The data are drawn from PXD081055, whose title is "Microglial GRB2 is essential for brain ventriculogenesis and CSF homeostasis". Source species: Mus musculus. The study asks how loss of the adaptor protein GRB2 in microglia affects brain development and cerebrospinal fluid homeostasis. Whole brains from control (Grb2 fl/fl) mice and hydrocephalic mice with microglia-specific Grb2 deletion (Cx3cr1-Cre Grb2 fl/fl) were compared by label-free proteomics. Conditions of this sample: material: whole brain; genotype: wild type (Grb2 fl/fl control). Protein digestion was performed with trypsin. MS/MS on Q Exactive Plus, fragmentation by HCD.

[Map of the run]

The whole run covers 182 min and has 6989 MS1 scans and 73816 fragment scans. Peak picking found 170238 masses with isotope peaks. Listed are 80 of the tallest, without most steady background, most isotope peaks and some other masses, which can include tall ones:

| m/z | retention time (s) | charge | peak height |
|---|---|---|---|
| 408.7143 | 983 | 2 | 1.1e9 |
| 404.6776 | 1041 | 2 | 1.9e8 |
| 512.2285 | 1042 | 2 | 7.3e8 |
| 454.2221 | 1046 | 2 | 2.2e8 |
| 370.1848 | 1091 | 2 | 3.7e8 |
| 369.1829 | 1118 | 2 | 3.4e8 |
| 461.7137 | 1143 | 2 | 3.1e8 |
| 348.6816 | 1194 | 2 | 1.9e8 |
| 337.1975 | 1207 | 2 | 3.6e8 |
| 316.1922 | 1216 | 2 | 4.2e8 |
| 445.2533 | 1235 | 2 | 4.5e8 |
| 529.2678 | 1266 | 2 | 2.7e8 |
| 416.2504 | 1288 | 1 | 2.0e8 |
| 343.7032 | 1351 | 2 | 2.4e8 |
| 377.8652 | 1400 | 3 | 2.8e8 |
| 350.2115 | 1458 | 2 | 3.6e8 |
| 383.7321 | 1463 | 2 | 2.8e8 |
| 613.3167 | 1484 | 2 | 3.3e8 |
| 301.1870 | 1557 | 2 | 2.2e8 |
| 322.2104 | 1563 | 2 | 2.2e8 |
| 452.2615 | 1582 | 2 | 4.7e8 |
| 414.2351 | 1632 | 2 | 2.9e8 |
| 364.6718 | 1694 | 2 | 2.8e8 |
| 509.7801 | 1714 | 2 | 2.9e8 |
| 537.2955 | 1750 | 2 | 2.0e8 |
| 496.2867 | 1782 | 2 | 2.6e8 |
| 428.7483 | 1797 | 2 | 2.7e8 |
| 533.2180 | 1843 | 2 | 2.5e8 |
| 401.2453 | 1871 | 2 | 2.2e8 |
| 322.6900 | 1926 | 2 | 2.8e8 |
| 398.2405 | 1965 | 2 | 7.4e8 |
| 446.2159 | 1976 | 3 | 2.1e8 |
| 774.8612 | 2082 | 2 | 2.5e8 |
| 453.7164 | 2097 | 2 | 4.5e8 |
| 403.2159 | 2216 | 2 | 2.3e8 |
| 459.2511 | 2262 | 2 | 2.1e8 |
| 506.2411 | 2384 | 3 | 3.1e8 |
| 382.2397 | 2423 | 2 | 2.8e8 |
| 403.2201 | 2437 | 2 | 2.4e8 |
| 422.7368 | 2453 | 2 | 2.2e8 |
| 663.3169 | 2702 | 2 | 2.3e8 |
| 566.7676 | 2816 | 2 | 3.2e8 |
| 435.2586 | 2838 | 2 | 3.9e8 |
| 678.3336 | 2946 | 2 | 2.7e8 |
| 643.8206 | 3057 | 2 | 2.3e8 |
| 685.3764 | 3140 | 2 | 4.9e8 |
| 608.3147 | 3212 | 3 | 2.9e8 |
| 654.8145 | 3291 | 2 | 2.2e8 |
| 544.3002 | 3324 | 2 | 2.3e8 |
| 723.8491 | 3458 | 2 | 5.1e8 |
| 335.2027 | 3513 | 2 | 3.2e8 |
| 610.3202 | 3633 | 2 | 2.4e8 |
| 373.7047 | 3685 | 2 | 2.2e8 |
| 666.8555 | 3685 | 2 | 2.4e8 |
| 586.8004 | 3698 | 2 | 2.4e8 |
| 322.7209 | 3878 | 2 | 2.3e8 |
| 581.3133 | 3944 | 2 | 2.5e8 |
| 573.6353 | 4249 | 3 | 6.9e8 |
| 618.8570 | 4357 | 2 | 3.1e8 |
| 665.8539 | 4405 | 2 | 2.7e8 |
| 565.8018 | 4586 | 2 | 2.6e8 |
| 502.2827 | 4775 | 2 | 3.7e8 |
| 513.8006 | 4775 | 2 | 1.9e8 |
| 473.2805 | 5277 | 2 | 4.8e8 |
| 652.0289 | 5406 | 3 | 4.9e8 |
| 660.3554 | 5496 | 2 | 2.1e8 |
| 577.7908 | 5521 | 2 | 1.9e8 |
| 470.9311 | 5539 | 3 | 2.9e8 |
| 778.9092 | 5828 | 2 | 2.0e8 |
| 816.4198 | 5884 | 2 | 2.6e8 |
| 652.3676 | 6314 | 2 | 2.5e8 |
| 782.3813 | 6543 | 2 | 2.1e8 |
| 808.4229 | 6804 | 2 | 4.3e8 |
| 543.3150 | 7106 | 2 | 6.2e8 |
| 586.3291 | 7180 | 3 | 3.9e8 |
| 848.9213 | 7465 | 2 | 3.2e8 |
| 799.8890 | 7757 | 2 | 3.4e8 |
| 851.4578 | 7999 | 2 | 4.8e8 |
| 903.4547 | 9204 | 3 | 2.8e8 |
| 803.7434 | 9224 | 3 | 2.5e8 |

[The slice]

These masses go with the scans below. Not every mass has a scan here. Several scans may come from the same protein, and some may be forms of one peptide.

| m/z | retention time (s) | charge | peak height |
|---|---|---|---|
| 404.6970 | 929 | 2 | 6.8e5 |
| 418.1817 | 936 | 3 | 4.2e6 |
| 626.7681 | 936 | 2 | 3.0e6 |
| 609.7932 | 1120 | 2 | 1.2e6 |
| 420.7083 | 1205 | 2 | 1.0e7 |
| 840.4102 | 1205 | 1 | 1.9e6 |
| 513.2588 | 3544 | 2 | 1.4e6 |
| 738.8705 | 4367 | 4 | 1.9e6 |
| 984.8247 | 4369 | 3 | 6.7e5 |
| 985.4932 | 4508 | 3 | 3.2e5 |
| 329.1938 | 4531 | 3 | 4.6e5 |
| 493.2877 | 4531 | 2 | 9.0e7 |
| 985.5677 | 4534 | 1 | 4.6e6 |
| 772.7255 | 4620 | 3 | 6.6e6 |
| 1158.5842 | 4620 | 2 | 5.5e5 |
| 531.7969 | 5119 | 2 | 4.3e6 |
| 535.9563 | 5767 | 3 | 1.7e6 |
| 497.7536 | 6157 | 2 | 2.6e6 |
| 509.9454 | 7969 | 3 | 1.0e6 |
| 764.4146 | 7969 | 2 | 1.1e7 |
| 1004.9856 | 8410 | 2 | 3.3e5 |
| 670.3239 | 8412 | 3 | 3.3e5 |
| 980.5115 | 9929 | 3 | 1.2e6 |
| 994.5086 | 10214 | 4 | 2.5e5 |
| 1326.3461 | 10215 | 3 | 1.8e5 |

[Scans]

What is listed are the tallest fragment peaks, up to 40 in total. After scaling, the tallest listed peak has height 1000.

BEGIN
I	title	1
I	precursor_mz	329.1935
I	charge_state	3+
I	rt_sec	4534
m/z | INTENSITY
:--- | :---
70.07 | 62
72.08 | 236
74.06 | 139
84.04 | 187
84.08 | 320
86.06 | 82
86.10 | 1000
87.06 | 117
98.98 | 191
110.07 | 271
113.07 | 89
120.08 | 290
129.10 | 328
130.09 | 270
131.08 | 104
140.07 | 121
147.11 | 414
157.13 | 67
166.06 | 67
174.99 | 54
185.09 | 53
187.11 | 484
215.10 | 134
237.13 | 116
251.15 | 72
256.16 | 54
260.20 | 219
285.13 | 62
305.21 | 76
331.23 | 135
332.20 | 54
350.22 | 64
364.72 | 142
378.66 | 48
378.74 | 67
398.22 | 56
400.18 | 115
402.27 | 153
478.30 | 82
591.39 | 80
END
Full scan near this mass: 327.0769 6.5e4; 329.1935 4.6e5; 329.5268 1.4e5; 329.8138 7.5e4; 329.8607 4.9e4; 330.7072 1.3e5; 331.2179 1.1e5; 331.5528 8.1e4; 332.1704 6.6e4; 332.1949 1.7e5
Interpretation: DVNAAIAAIK
Est. probability: 0.99
Runners-up: -
From: Tubulin alpha-4A chain (Tuba4a, P68368)
Fragment assignments: {"L/I immonium": 86.10, "a2+": 187.11, "y1+": 147.11, "y1-H2O+": 129.10, "K-NH3 immonium": 84.08, "y1-NH3+": 130.09, "V immonium": 72.08, "y2+": 260.20, "y4+": 402.27, "y1++": 74.06, "y3+": 331.23, "b2+": 215.10, "N immonium": 87.06, "b4+": 400.18, "AAI internal": 256.16}

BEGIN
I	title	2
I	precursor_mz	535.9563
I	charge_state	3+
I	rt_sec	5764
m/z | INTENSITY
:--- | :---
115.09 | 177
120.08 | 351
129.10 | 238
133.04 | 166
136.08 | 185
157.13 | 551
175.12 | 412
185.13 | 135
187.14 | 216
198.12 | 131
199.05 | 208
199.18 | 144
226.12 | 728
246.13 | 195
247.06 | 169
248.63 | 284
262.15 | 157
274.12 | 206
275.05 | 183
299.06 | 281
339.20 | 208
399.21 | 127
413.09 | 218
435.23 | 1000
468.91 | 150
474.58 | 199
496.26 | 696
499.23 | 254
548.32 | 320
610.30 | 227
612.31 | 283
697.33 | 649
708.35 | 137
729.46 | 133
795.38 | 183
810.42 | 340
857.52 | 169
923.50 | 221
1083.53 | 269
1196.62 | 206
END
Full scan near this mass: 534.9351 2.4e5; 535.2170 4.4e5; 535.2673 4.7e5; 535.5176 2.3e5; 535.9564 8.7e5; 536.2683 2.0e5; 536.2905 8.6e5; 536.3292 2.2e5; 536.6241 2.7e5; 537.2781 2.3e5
Interpretation: ALPQIC[+57.0215]LLSNPHSR
Est. probability: 0.99
Runners-up: -
From: Ephexin-1 (Ngef, Q8CHT1)
Fragment assignments: {"y4+": 496.26, "y6+": 697.33, "a2+": 157.13, "y1+": 175.12, "y7+": 810.42, "y4++": 248.63, "PQIC[+57.0215]L internal": 612.31, "y9+": 1083.53, "PQIC[+57.0215] internal": 499.23, "y5+": 610.30, "y8+": 923.50, "LPQ internal": 339.20, "y10+": 1196.62, "y12+++": 474.58, "C(cam) immonium": 133.04, "y2+": 262.15, "b2+": 185.13, "y3+": 399.21}

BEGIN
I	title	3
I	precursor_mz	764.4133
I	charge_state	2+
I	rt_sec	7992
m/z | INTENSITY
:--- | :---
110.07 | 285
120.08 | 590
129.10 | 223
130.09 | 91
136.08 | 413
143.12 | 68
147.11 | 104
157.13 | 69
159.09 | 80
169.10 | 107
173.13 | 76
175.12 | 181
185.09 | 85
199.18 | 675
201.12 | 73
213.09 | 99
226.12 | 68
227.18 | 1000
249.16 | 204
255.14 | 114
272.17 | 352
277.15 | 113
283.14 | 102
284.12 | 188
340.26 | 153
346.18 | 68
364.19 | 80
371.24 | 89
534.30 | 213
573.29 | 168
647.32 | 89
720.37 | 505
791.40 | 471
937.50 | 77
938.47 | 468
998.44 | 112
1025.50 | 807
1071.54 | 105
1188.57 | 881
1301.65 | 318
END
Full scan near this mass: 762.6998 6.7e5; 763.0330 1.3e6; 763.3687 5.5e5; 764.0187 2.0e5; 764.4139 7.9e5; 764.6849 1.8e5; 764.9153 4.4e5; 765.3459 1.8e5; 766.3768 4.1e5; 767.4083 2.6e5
Interpretation: LLIYSFAGEYVPR
Est. probability: 0.99
Runners-up: -
From: Tyrosine-protein phosphatase non-receptor type substrate 1 (Sirpa, P97797)
Fragment assignments: {"b2+": 227.18, "y10+": 1188.57, "y9+": 1025.50, "a2+": 199.18, "F immonium": 120.08, "y6+": 720.37, "y7+": 791.40, "y8+": 938.47, "Y immonium": 136.08, "y2+": 272.17, "y11+": 1301.65, "y4+": 534.30, "IY-CO internal": 249.16, "y1+": 175.12, "b3+": 340.26, "y2-NH3+": 255.14, "IY internal": 277.15, "y3+": 371.24, "IYS internal": 364.19, "IYS-H2O internal": 346.18}

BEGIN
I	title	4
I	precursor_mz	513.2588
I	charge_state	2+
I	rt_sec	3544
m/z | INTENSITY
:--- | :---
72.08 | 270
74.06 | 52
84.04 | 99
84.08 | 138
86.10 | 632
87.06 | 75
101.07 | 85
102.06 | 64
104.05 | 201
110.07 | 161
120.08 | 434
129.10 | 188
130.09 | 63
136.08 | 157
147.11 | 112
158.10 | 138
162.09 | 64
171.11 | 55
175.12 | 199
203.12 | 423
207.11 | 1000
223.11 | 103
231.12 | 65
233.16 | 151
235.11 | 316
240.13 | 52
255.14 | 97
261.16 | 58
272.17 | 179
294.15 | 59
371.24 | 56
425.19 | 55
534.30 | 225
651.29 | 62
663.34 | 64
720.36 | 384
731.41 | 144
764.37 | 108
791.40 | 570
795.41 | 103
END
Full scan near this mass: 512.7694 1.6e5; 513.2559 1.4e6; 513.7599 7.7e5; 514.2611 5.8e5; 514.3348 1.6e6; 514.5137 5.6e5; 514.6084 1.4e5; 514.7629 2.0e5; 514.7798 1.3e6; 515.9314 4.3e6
Against scan 3, the neutral mass is about 502.31 Da lighter. Shared peaks include that scan's y1+, y2+, y3+, y4+, y6+ and y7+.
Interpretation: SFAGEYVPR
Est. probability: 0.99
Runners-up: -
From: Tyrosine-protein phosphatase non-receptor type substrate 1 (Sirpa, P97797)
Fragment assignments: {"a2+": 207.11, "y7+": 791.40, "F immonium": 120.08, "y6+": 720.36, "b2+": 235.11, "V immonium": 72.08, "y4+": 534.30, "y1+": 175.12, "y2+": 272.17, "Y immonium": 136.08, "E-H2O immonium": 84.04, "y2-NH3+": 255.14, "E immonium": 102.06, "y5+": 663.34, "y3+": 371.24}

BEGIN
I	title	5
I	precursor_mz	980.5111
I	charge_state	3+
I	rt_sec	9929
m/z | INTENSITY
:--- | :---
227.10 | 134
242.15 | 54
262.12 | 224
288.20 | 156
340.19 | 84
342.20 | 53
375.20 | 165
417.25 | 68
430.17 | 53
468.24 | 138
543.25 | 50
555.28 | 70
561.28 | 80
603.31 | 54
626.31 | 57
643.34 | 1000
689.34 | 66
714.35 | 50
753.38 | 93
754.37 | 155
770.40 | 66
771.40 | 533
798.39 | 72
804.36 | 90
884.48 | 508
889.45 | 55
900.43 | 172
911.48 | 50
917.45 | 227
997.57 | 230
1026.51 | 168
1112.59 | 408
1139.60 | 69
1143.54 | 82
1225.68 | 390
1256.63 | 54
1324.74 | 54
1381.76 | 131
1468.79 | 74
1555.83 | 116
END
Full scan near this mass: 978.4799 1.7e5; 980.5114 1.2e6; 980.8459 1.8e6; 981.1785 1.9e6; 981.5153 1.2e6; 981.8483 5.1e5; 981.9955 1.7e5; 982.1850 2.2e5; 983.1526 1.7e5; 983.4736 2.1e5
Interpretation: FNLWQDLPEIQSSGVLDILQPEEIR
Est. probability: 0.99
Runners-up: -
From: Ephexin-1 (Ngef, Q8CHT1)
Fragment assignments: {"y5+": 643.34, "y6+": 771.40, "y7+": 884.48, "y9+": 1112.59, "y10+": 1225.68, "y8+": 997.57, "b7+": 917.45, "b2+": 262.12, "b7-NH3+": 900.43, "b3+": 375.20, "y2+": 288.20, "y6-NH3+": 754.37, "PEIQ internal": 468.24, "PE internal": 227.10, "y12+": 1381.76, "y14+": 1555.83, "y6-H2O+": 753.38, "b6+": 804.36, "LPE internal": 340.19, "b9+": 1143.54, "b4+": 561.28, "y13+": 1468.79, "PEIQS internal": 555.28, "y3+": 417.25, "b5+": 689.34, "y5-NH3+": 626.31, "a7+": 889.45, "y11+": 1324.74, "IQ internal": 242.15, "b10+": 1256.63, "WQD internal": 430.17, "LDI internal": 342.20, "LWQD internal": 543.25}

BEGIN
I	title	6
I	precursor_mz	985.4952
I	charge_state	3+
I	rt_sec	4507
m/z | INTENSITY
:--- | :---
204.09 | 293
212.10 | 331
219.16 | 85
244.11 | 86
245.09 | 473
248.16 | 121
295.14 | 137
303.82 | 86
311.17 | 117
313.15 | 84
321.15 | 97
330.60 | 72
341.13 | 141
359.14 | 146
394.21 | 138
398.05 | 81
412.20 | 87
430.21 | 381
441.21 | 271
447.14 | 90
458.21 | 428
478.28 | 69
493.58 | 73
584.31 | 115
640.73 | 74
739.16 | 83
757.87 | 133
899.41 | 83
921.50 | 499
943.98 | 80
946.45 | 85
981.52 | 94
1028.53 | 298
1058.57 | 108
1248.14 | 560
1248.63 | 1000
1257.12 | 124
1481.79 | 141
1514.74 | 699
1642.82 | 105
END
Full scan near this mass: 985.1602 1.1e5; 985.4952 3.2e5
Interpretation: M[+15.9949]PNVPNTQPAIMKPTEEHPAYTQITK picked at isotope +2
Est. probability: 0.85
Runners-up: -
From: Secretory carrier-associated membrane protein 1 (Scamp1, Q8K021)
Fragment assignments: {"y13+": 1514.74, "y22++": 1248.14, "y8+": 921.50, "b2+": 245.09, "b4+": 458.21, "a4+": 430.21, "PN internal": 212.10, "PNTQ internal": 441.21, "b3+": 359.14, "b3-H2O+": 341.13, "b4-CH4SO+": 394.21, "b3-CH4SO+": 295.14, "y13++": 757.87, "y2+": 248.16, "PNV internal": 311.17, "y9+": 1058.57, "y14+": 1642.82, "PNT internal": 313.15, "y16++": 943.98}

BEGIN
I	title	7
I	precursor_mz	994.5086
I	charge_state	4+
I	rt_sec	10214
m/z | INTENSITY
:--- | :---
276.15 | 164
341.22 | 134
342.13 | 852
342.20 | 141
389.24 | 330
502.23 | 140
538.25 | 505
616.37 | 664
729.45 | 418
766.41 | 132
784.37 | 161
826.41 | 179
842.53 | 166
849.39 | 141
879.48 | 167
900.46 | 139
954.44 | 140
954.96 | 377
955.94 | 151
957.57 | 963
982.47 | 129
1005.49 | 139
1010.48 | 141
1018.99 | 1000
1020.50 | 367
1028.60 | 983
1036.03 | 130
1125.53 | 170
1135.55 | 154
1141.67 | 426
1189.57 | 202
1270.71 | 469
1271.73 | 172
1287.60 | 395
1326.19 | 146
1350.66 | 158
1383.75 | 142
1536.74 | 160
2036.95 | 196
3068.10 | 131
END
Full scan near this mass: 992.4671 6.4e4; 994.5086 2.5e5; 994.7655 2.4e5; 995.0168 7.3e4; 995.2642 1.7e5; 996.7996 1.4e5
Interpretation: LLDC[+57.0215]PQVQC[+57.0215]VHPYVAQQPDELTLELADILNILEK
Est. probability: 0.90
Runners-up: -
From: Ephexin-1 (Ngef, Q8CHT1)
Fragment assignments: {"b17++": 1018.99, "y9+": 1028.60, "y8+": 957.57, "PDE internal": 342.13, "y5+": 616.37, "y11+": 1270.71, "y6+": 729.45, "b22-H2O++": 1287.60, "b16++": 954.96, "y3+": 389.24, "b17+": 2036.95, "b7+": 826.41, "y7+": 842.53, "y2+": 276.15, "b3+": 342.20, "b17-NH3++": 1010.48, "b4+": 502.23, "ILN internal": 341.22}

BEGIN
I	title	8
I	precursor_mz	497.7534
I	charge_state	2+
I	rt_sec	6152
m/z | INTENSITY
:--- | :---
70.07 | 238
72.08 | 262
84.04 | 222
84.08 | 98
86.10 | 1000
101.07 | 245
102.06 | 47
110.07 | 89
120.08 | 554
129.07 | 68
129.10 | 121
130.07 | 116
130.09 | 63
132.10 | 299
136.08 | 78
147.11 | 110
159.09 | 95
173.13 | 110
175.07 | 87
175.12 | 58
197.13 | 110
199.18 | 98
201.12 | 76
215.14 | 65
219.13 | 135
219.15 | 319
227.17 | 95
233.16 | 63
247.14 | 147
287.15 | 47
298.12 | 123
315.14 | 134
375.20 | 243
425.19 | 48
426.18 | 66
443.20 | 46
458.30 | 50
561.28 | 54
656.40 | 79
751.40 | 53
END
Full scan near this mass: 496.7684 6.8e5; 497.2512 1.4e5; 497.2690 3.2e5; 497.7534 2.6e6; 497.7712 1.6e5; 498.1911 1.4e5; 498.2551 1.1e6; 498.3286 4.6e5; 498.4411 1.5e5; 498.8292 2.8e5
Interpretation: FVQWQSSI
Est. probability: 0.98
Runners-up: -
From: Protein tweety homolog 1 (Ttyh1, Q9D3A9)
Fragment assignments: {"L/I immonium": 86.10, "F immonium": 120.08, "a2+": 219.15, "y1+": 132.10, "V immonium": 72.08, "Q immonium": 101.07, "b3+": 375.20, "Q-NH3 immonium": 84.04, "b2+": 247.14, "y2+": 219.13, "QW internal": 315.14, "W immonium": 159.09, "SS internal": 175.07, "y2-H2O+": 201.12, "b4+": 561.28, "QW-CO internal": 287.15, "QWQ internal": 443.20}

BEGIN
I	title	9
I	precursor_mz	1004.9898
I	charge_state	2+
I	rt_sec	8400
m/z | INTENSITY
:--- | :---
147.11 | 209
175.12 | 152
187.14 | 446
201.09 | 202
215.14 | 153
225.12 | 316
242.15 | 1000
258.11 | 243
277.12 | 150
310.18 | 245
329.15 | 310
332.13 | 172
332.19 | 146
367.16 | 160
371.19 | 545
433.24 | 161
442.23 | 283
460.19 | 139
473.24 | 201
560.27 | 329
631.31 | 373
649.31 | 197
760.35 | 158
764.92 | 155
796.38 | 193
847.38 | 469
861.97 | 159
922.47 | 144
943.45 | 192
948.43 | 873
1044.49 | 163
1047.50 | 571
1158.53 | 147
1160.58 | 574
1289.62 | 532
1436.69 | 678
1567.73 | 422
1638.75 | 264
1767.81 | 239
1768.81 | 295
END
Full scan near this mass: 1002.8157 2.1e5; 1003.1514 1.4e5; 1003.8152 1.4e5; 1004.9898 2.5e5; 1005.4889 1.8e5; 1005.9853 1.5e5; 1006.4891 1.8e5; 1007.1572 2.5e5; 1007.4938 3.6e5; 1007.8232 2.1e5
Interpretation: LQEAMFELVTSEASYYK
Est. probability: 0.90
Runners-up: -
From: Ephexin-1 (Ngef, Q8CHT1)
Fragment assignments: {"b2+": 242.15, "y8+": 948.43, "y12+": 1436.69, "y10+": 1160.58, "y9+": 1047.50, "b3+": 371.19, "y11+": 1289.62, "y7+": 847.38, "y13+": 1567.73, "y5+": 631.31, "y4+": 560.27, "b2-NH3+": 225.12, "QEA internal": 329.15, "y15+ isotope": 1768.81, "b4+": 442.23, "y2+": 310.18, "QE internal": 258.11, "y15+": 1767.81, "y1+": 147.11, "EA internal": 201.09, "y3+": 473.24, "EAM internal": 332.13, "y6+": 760.35, "FE internal": 277.12, "QEAM internal": 460.19}

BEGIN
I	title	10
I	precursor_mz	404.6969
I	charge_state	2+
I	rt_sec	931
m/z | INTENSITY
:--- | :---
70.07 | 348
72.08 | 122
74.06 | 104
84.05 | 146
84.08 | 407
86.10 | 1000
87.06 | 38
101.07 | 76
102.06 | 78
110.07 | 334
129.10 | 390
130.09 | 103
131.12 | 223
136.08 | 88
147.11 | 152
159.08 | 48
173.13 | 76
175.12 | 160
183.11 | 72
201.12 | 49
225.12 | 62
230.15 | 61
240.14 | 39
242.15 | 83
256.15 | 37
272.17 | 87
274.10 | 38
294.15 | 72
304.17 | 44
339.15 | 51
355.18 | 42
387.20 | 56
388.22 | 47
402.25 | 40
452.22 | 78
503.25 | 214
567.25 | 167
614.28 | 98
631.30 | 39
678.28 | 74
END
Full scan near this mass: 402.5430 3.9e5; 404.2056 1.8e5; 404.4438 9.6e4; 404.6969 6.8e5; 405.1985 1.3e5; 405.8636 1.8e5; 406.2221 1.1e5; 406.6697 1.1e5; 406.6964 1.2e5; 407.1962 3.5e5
Interpretation: LQDSAM[+15.9949]K
Est. probability: 0.99
Runners-up: -
From: Cullin-5 (Cul5, Q9D5V5)
Fragment assignments: {"L/I immonium": 86.10, "K-NH3 immonium": 84.08, "y1-H2O+": 129.10, "y5-CH4SO+": 503.25, "y5+": 567.25, "y1+": 147.11, "Q-NH3 immonium": 84.05, "y1-NH3+": 130.09, "b2+": 242.15, "y4+": 452.22, "Q immonium": 101.07, "y6-NH3+": 678.28, "y2+": 294.15, "b2-NH3+": 225.12, "y2-CH4SO+": 230.15, "y6-H2O++": 339.15, "y4-CH4SO+": 388.22, "y6-CH4SO+": 631.30, "DSA internal": 274.10}

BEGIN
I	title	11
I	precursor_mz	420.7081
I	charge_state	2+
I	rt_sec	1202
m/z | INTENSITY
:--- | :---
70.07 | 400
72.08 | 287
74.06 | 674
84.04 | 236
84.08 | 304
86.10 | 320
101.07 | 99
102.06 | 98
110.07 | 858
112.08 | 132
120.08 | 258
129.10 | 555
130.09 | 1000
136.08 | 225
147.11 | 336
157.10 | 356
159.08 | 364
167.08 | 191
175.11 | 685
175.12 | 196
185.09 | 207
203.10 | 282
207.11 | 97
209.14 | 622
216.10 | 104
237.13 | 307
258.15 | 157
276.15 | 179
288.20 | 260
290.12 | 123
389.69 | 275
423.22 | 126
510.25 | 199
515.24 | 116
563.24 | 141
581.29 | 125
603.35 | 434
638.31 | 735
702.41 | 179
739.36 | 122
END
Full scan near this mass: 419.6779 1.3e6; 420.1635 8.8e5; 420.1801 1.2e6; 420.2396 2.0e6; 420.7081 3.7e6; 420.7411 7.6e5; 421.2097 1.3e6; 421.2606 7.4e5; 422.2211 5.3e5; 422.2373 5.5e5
Interpretation: TTGASFEK
Est. probability: 0.99
Runners-up: -
From: Secretory carrier-associated membrane protein 1 (Scamp1, Q8K021)
Fragment assignments: {"y1-NH3+": 130.09, "y6+": 638.31, "a2+": 175.11, "a1+": 74.06, "y1-H2O+": 129.10, "TG internal": 159.08, "y1+": 147.11, "K-NH3 immonium": 84.08, "b2+": 203.10, "F immonium": 120.08, "E-H2O immonium": 84.04, "b2-H2O+": 185.09, "y4+": 510.25, "y2+": 276.15, "y2-H2O+": 258.15, "y3+": 423.22, "y5+": 581.29, "y7+": 739.36, "GAS internal": 216.10, "E immonium": 102.06}

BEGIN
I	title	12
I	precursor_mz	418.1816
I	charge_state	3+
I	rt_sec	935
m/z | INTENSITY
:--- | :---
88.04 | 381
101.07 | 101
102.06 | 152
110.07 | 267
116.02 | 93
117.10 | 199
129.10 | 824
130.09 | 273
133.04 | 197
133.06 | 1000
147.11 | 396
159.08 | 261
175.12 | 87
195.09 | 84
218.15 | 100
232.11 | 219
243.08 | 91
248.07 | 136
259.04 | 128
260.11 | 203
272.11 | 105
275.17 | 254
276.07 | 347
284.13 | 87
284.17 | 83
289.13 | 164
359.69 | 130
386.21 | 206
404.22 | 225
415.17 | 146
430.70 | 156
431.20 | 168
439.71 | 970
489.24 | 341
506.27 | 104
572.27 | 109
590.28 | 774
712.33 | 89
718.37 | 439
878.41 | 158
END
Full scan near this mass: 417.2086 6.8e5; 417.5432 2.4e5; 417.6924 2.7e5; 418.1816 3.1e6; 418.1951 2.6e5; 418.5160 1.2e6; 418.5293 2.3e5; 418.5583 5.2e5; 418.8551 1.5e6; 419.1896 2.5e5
Interpretation: DC[+57.0215]VC[+57.0215]KGEEGAK
Est. probability: 0.99
Runners-up: -
From: Metallothionein-3 (Mt3, P28184)
Fragment assignments: {"y8++": 439.71, "y1-H2O+": 129.10, "y6+": 590.28, "y7+": 718.37, "y1+": 147.11, "a1+": 88.04, "b2+": 276.07, "y9++": 489.24, "y1-NH3+": 130.09, "y3+": 275.17, "y4+": 404.22, "C[+57.0215]V-CO internal": 232.11, "y4-H2O+": 386.21, "C[+57.0215]V internal": 260.11, "C(cam) immonium": 133.04, "y8-NH3++": 431.20, "C[+57.0215]K internal": 289.13, "y8+": 878.41, "y8-H2O++": 430.70, "E immonium": 102.06, "a2+": 248.07, "y7++": 359.69, "y6-H2O+": 572.27, "y2+": 218.15}

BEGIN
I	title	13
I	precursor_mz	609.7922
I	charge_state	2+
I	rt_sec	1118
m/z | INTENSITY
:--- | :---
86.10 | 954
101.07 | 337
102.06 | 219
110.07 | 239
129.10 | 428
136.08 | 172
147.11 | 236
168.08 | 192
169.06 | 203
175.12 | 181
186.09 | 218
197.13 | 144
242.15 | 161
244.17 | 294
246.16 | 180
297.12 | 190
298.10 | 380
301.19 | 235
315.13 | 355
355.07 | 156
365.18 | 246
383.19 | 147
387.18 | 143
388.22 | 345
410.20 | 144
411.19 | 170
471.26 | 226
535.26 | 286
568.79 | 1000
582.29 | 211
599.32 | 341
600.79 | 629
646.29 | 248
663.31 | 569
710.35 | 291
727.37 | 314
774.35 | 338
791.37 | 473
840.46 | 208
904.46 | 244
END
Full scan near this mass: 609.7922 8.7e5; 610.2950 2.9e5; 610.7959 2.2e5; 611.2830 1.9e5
Interpretation: QGELQQM[+15.9949]SGPK
Est. probability: 0.99
Runners-up: -
From: Ephexin-1 (Ngef, Q8CHT1)
Fragment assignments: {"L/I immonium": 86.10, "precursor-H2O++": 600.79, "y6+": 663.31, "y7+": 791.37, "y1-H2O+": 129.10, "b3-NH3+": 298.10, "b3+": 315.13, "y4+": 388.22, "y6-CH4SO+": 599.32, "y7-NH3+": 774.35, "a1+": 101.07, "y7-CH4SO+": 727.37, "y2+": 244.17, "y5+": 535.26, "y6-NH3+": 646.29, "y8+": 904.46, "y1+": 147.11, "y3+": 301.19, "y5-CH4SO+": 471.26, "E immonium": 102.06, "b2+": 186.09, "y8-CH4SO+": 840.46, "b2-NH3+": 169.06, "b2-H2O+": 168.08, "b3-H2O+": 297.12, "b4-NH3+": 411.19, "LQ internal": 242.15, "b4-H2O+": 410.20, "y7-H2O++": 387.18}

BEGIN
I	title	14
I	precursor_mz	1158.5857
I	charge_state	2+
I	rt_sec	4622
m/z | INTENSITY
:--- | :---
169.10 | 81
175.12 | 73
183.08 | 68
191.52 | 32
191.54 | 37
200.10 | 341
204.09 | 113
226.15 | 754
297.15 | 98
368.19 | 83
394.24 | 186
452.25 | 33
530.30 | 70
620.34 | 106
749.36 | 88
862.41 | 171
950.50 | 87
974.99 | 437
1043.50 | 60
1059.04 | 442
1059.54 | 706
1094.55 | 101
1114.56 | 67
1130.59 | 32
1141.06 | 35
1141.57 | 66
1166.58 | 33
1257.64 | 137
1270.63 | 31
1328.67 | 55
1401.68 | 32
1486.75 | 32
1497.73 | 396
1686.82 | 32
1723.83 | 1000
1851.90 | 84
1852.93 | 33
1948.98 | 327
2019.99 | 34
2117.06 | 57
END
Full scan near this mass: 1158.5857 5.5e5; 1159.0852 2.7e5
Interpretation: AQPAPKPEPSFSEYASVQVQR
Est. probability: 0.99
Runners-up: -
From: Tyrosine-protein phosphatase non-receptor type substrate 1 (Sirpa, P97797)
Fragment assignments: {"y15+": 1723.83, "PK internal": 226.15, "y19++ isotope": 1059.54, "y19++": 1059.04, "y17++": 974.99, "y13+": 1497.73, "b2+": 200.10, "y17+": 1948.98, "PAPK internal": 394.24, "y15++": 862.41, "PAPKPE internal": 620.34, "b3+": 297.15, "y13++": 749.36, "y8+": 950.50, "y16+": 1851.90, "b4+": 368.19, "PA internal": 169.10, "y1+": 175.12, "y4+": 530.30, "b2-NH3+": 183.08, "y20-NH3++": 1114.56, "y19+": 2117.06, "y18+": 2019.99, "y10+": 1166.58, "PKPE internal": 452.25}

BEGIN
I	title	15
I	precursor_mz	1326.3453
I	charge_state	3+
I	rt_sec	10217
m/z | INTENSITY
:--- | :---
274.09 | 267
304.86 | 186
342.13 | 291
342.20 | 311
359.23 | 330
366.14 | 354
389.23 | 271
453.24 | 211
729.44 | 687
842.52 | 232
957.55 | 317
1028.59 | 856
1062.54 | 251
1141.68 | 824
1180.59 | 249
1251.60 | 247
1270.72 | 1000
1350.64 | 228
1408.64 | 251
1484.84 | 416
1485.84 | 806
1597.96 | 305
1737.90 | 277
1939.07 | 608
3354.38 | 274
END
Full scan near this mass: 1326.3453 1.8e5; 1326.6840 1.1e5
Interpretation: LLDC[+57.0215]PQVQC[+57.0215]VHPYVAQQPDELTLELADILNILEK picked at isotope +2
Est. probability: 0.40
Runners-up: LLDC[+57.0215]PQVQC[+57.0215]VHPYVAQ[+0.9840]QPDELTLELADILNILEK picked at isotope +1 (0.20); LLDC[+57.0215]PQVQC[+57.0215]VHPYVAQQ[+0.9840]PDELTLELADILNILEK picked at isotope +1 (0.20)
The extra dalton could be deamidation or an isotope peak.
From: Ephexin-1 (Ngef, Q8CHT1), if the peptide is right
Fragment assignments, assuming the first: {"y11+": 1270.72, "y9+": 1028.59, "y10+": 1141.68, "y13+ isotope": 1485.84, "y6+": 729.44, "y17+": 1939.07, "y13+": 1484.84, "y8+": 957.55, "b3+": 342.20, "y14+": 1597.96, "y3+": 389.23, "b24-H2O++": 1408.64, "y7+": 842.52, "b11+": 1350.64, "PQVQ internal": 453.24}

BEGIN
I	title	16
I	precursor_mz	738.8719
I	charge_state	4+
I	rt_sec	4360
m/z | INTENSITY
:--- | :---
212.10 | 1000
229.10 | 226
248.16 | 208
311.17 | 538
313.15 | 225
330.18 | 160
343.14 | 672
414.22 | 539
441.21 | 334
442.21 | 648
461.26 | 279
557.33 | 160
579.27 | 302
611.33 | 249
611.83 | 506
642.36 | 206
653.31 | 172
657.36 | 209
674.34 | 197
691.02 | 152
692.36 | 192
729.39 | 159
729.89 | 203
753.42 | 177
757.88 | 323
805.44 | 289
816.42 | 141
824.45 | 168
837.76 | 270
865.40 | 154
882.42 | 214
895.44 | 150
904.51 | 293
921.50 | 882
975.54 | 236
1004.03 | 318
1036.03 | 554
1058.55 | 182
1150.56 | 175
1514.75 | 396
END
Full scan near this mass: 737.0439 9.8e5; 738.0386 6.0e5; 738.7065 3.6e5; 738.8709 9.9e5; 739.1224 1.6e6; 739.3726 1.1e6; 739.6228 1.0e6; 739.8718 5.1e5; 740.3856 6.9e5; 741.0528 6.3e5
Interpretation: MPNVPNTQPAIM[+15.9949]KPTEEHPAYTQITK
Est. probability: 0.90
Runners-up: -
From: Secretory carrier-associated membrane protein 1 (Scamp1, Q8K021)
Fragment assignments: {"PN internal": 212.10, "y8+": 921.50, "b3+": 343.14, "b4+": 442.21, "y18++": 1036.03, "a4+": 414.22, "PNV internal": 311.17, "y13+": 1514.75, "PNTQ internal": 441.21, "y13++": 757.88, "y18-CH4SO++": 1004.03, "y8++": 461.26, "y22+++": 837.76, "b2+": 229.10, "PNT internal": 313.15, "b8+": 882.42, "y2+": 248.16, "y9+": 1058.55, "y6+": 753.42, "y7+": 824.45, "y18+++": 691.02, "y15++": 895.44}

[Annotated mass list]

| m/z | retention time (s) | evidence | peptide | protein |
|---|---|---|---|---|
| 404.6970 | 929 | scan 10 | LQDSAM[+15.9949]K | Cul5 |
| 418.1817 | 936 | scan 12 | DC[+57.0215]VC[+57.0215]KGEEGAK | Mt3 |
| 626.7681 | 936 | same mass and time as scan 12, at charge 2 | DC[+57.0215]VC[+57.0215]KGEEGAK | Mt3 |
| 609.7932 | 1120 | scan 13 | QGELQQM[+15.9949]SGPK | Ngef |
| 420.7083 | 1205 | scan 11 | TTGASFEK | Scamp1 |
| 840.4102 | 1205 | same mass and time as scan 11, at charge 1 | TTGASFEK | Scamp1 |
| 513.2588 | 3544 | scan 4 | SFAGEYVPR | Sirpa |
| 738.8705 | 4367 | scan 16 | MPNVPNTQPAIM[+15.9949]KPTEEHPAYTQITK | Scamp1 |
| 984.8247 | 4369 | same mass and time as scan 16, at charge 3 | MPNVPNTQPAIM[+15.9949]KPTEEHPAYTQITK | Scamp1 |
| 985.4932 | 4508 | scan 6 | M[+15.9949]PNVPNTQPAIMKPTEEHPAYTQITK picked at isotope +2 | Scamp1 |
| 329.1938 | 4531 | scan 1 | DVNAAIAAIK | Tuba4a |
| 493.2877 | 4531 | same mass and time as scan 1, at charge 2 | DVNAAIAAIK | Tuba4a |
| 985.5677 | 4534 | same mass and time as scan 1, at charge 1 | DVNAAIAAIK | Tuba4a |
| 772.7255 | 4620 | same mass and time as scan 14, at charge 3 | AQPAPKPEPSFSEYASVQVQR | Sirpa |
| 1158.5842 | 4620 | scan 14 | AQPAPKPEPSFSEYASVQVQR | Sirpa |
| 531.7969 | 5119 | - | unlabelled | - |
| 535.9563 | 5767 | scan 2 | ALPQIC[+57.0215]LLSNPHSR | Ngef |
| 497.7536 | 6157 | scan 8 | FVQWQSSI | Ttyh1 |
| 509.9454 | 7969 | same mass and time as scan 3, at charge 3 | LLIYSFAGEYVPR | Sirpa |
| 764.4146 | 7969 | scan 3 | LLIYSFAGEYVPR | Sirpa |
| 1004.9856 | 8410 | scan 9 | LQEAMFELVTSEASYYK | Ngef |
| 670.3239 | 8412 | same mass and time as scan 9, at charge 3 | LQEAMFELVTSEASYYK | Ngef |
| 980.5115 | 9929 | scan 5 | FNLWQDLPEIQSSGVLDILQPEEIR | Ngef |
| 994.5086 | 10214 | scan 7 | LLDC[+57.0215]PQVQC[+57.0215]VHPYVAQQPDELTLELADILNILEK | Ngef |
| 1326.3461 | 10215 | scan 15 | LLDC[+57.0215]PQVQC[+57.0215]VHPYVAQQPDELTLELADILNILEK picked at isotope +2 (only a guess) | Ngef, if the peptide is right |

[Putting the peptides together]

- Scans 2, 5, 7, 9 and 13: 5 peptides of Ephexin-1 (Ngef, Q8CHT1). These scans cover residues 235-290, 493-503 and 611-644 of its 710 residues. Scan 15 may belong here too.
- Scans 3, 4 and 14: 3 peptides of Tyrosine-protein phosphatase non-receptor type substrate 1 (Sirpa, P97797). These scans cover residues 77-89 and 492-512 of its 513 residues.
- Scans 6, 11 and 16: 2 peptides of Secretory carrier-associated membrane protein 1 (Scamp1, Q8K021). These scans cover residues 53-78 and 291-298 of its 338 residues.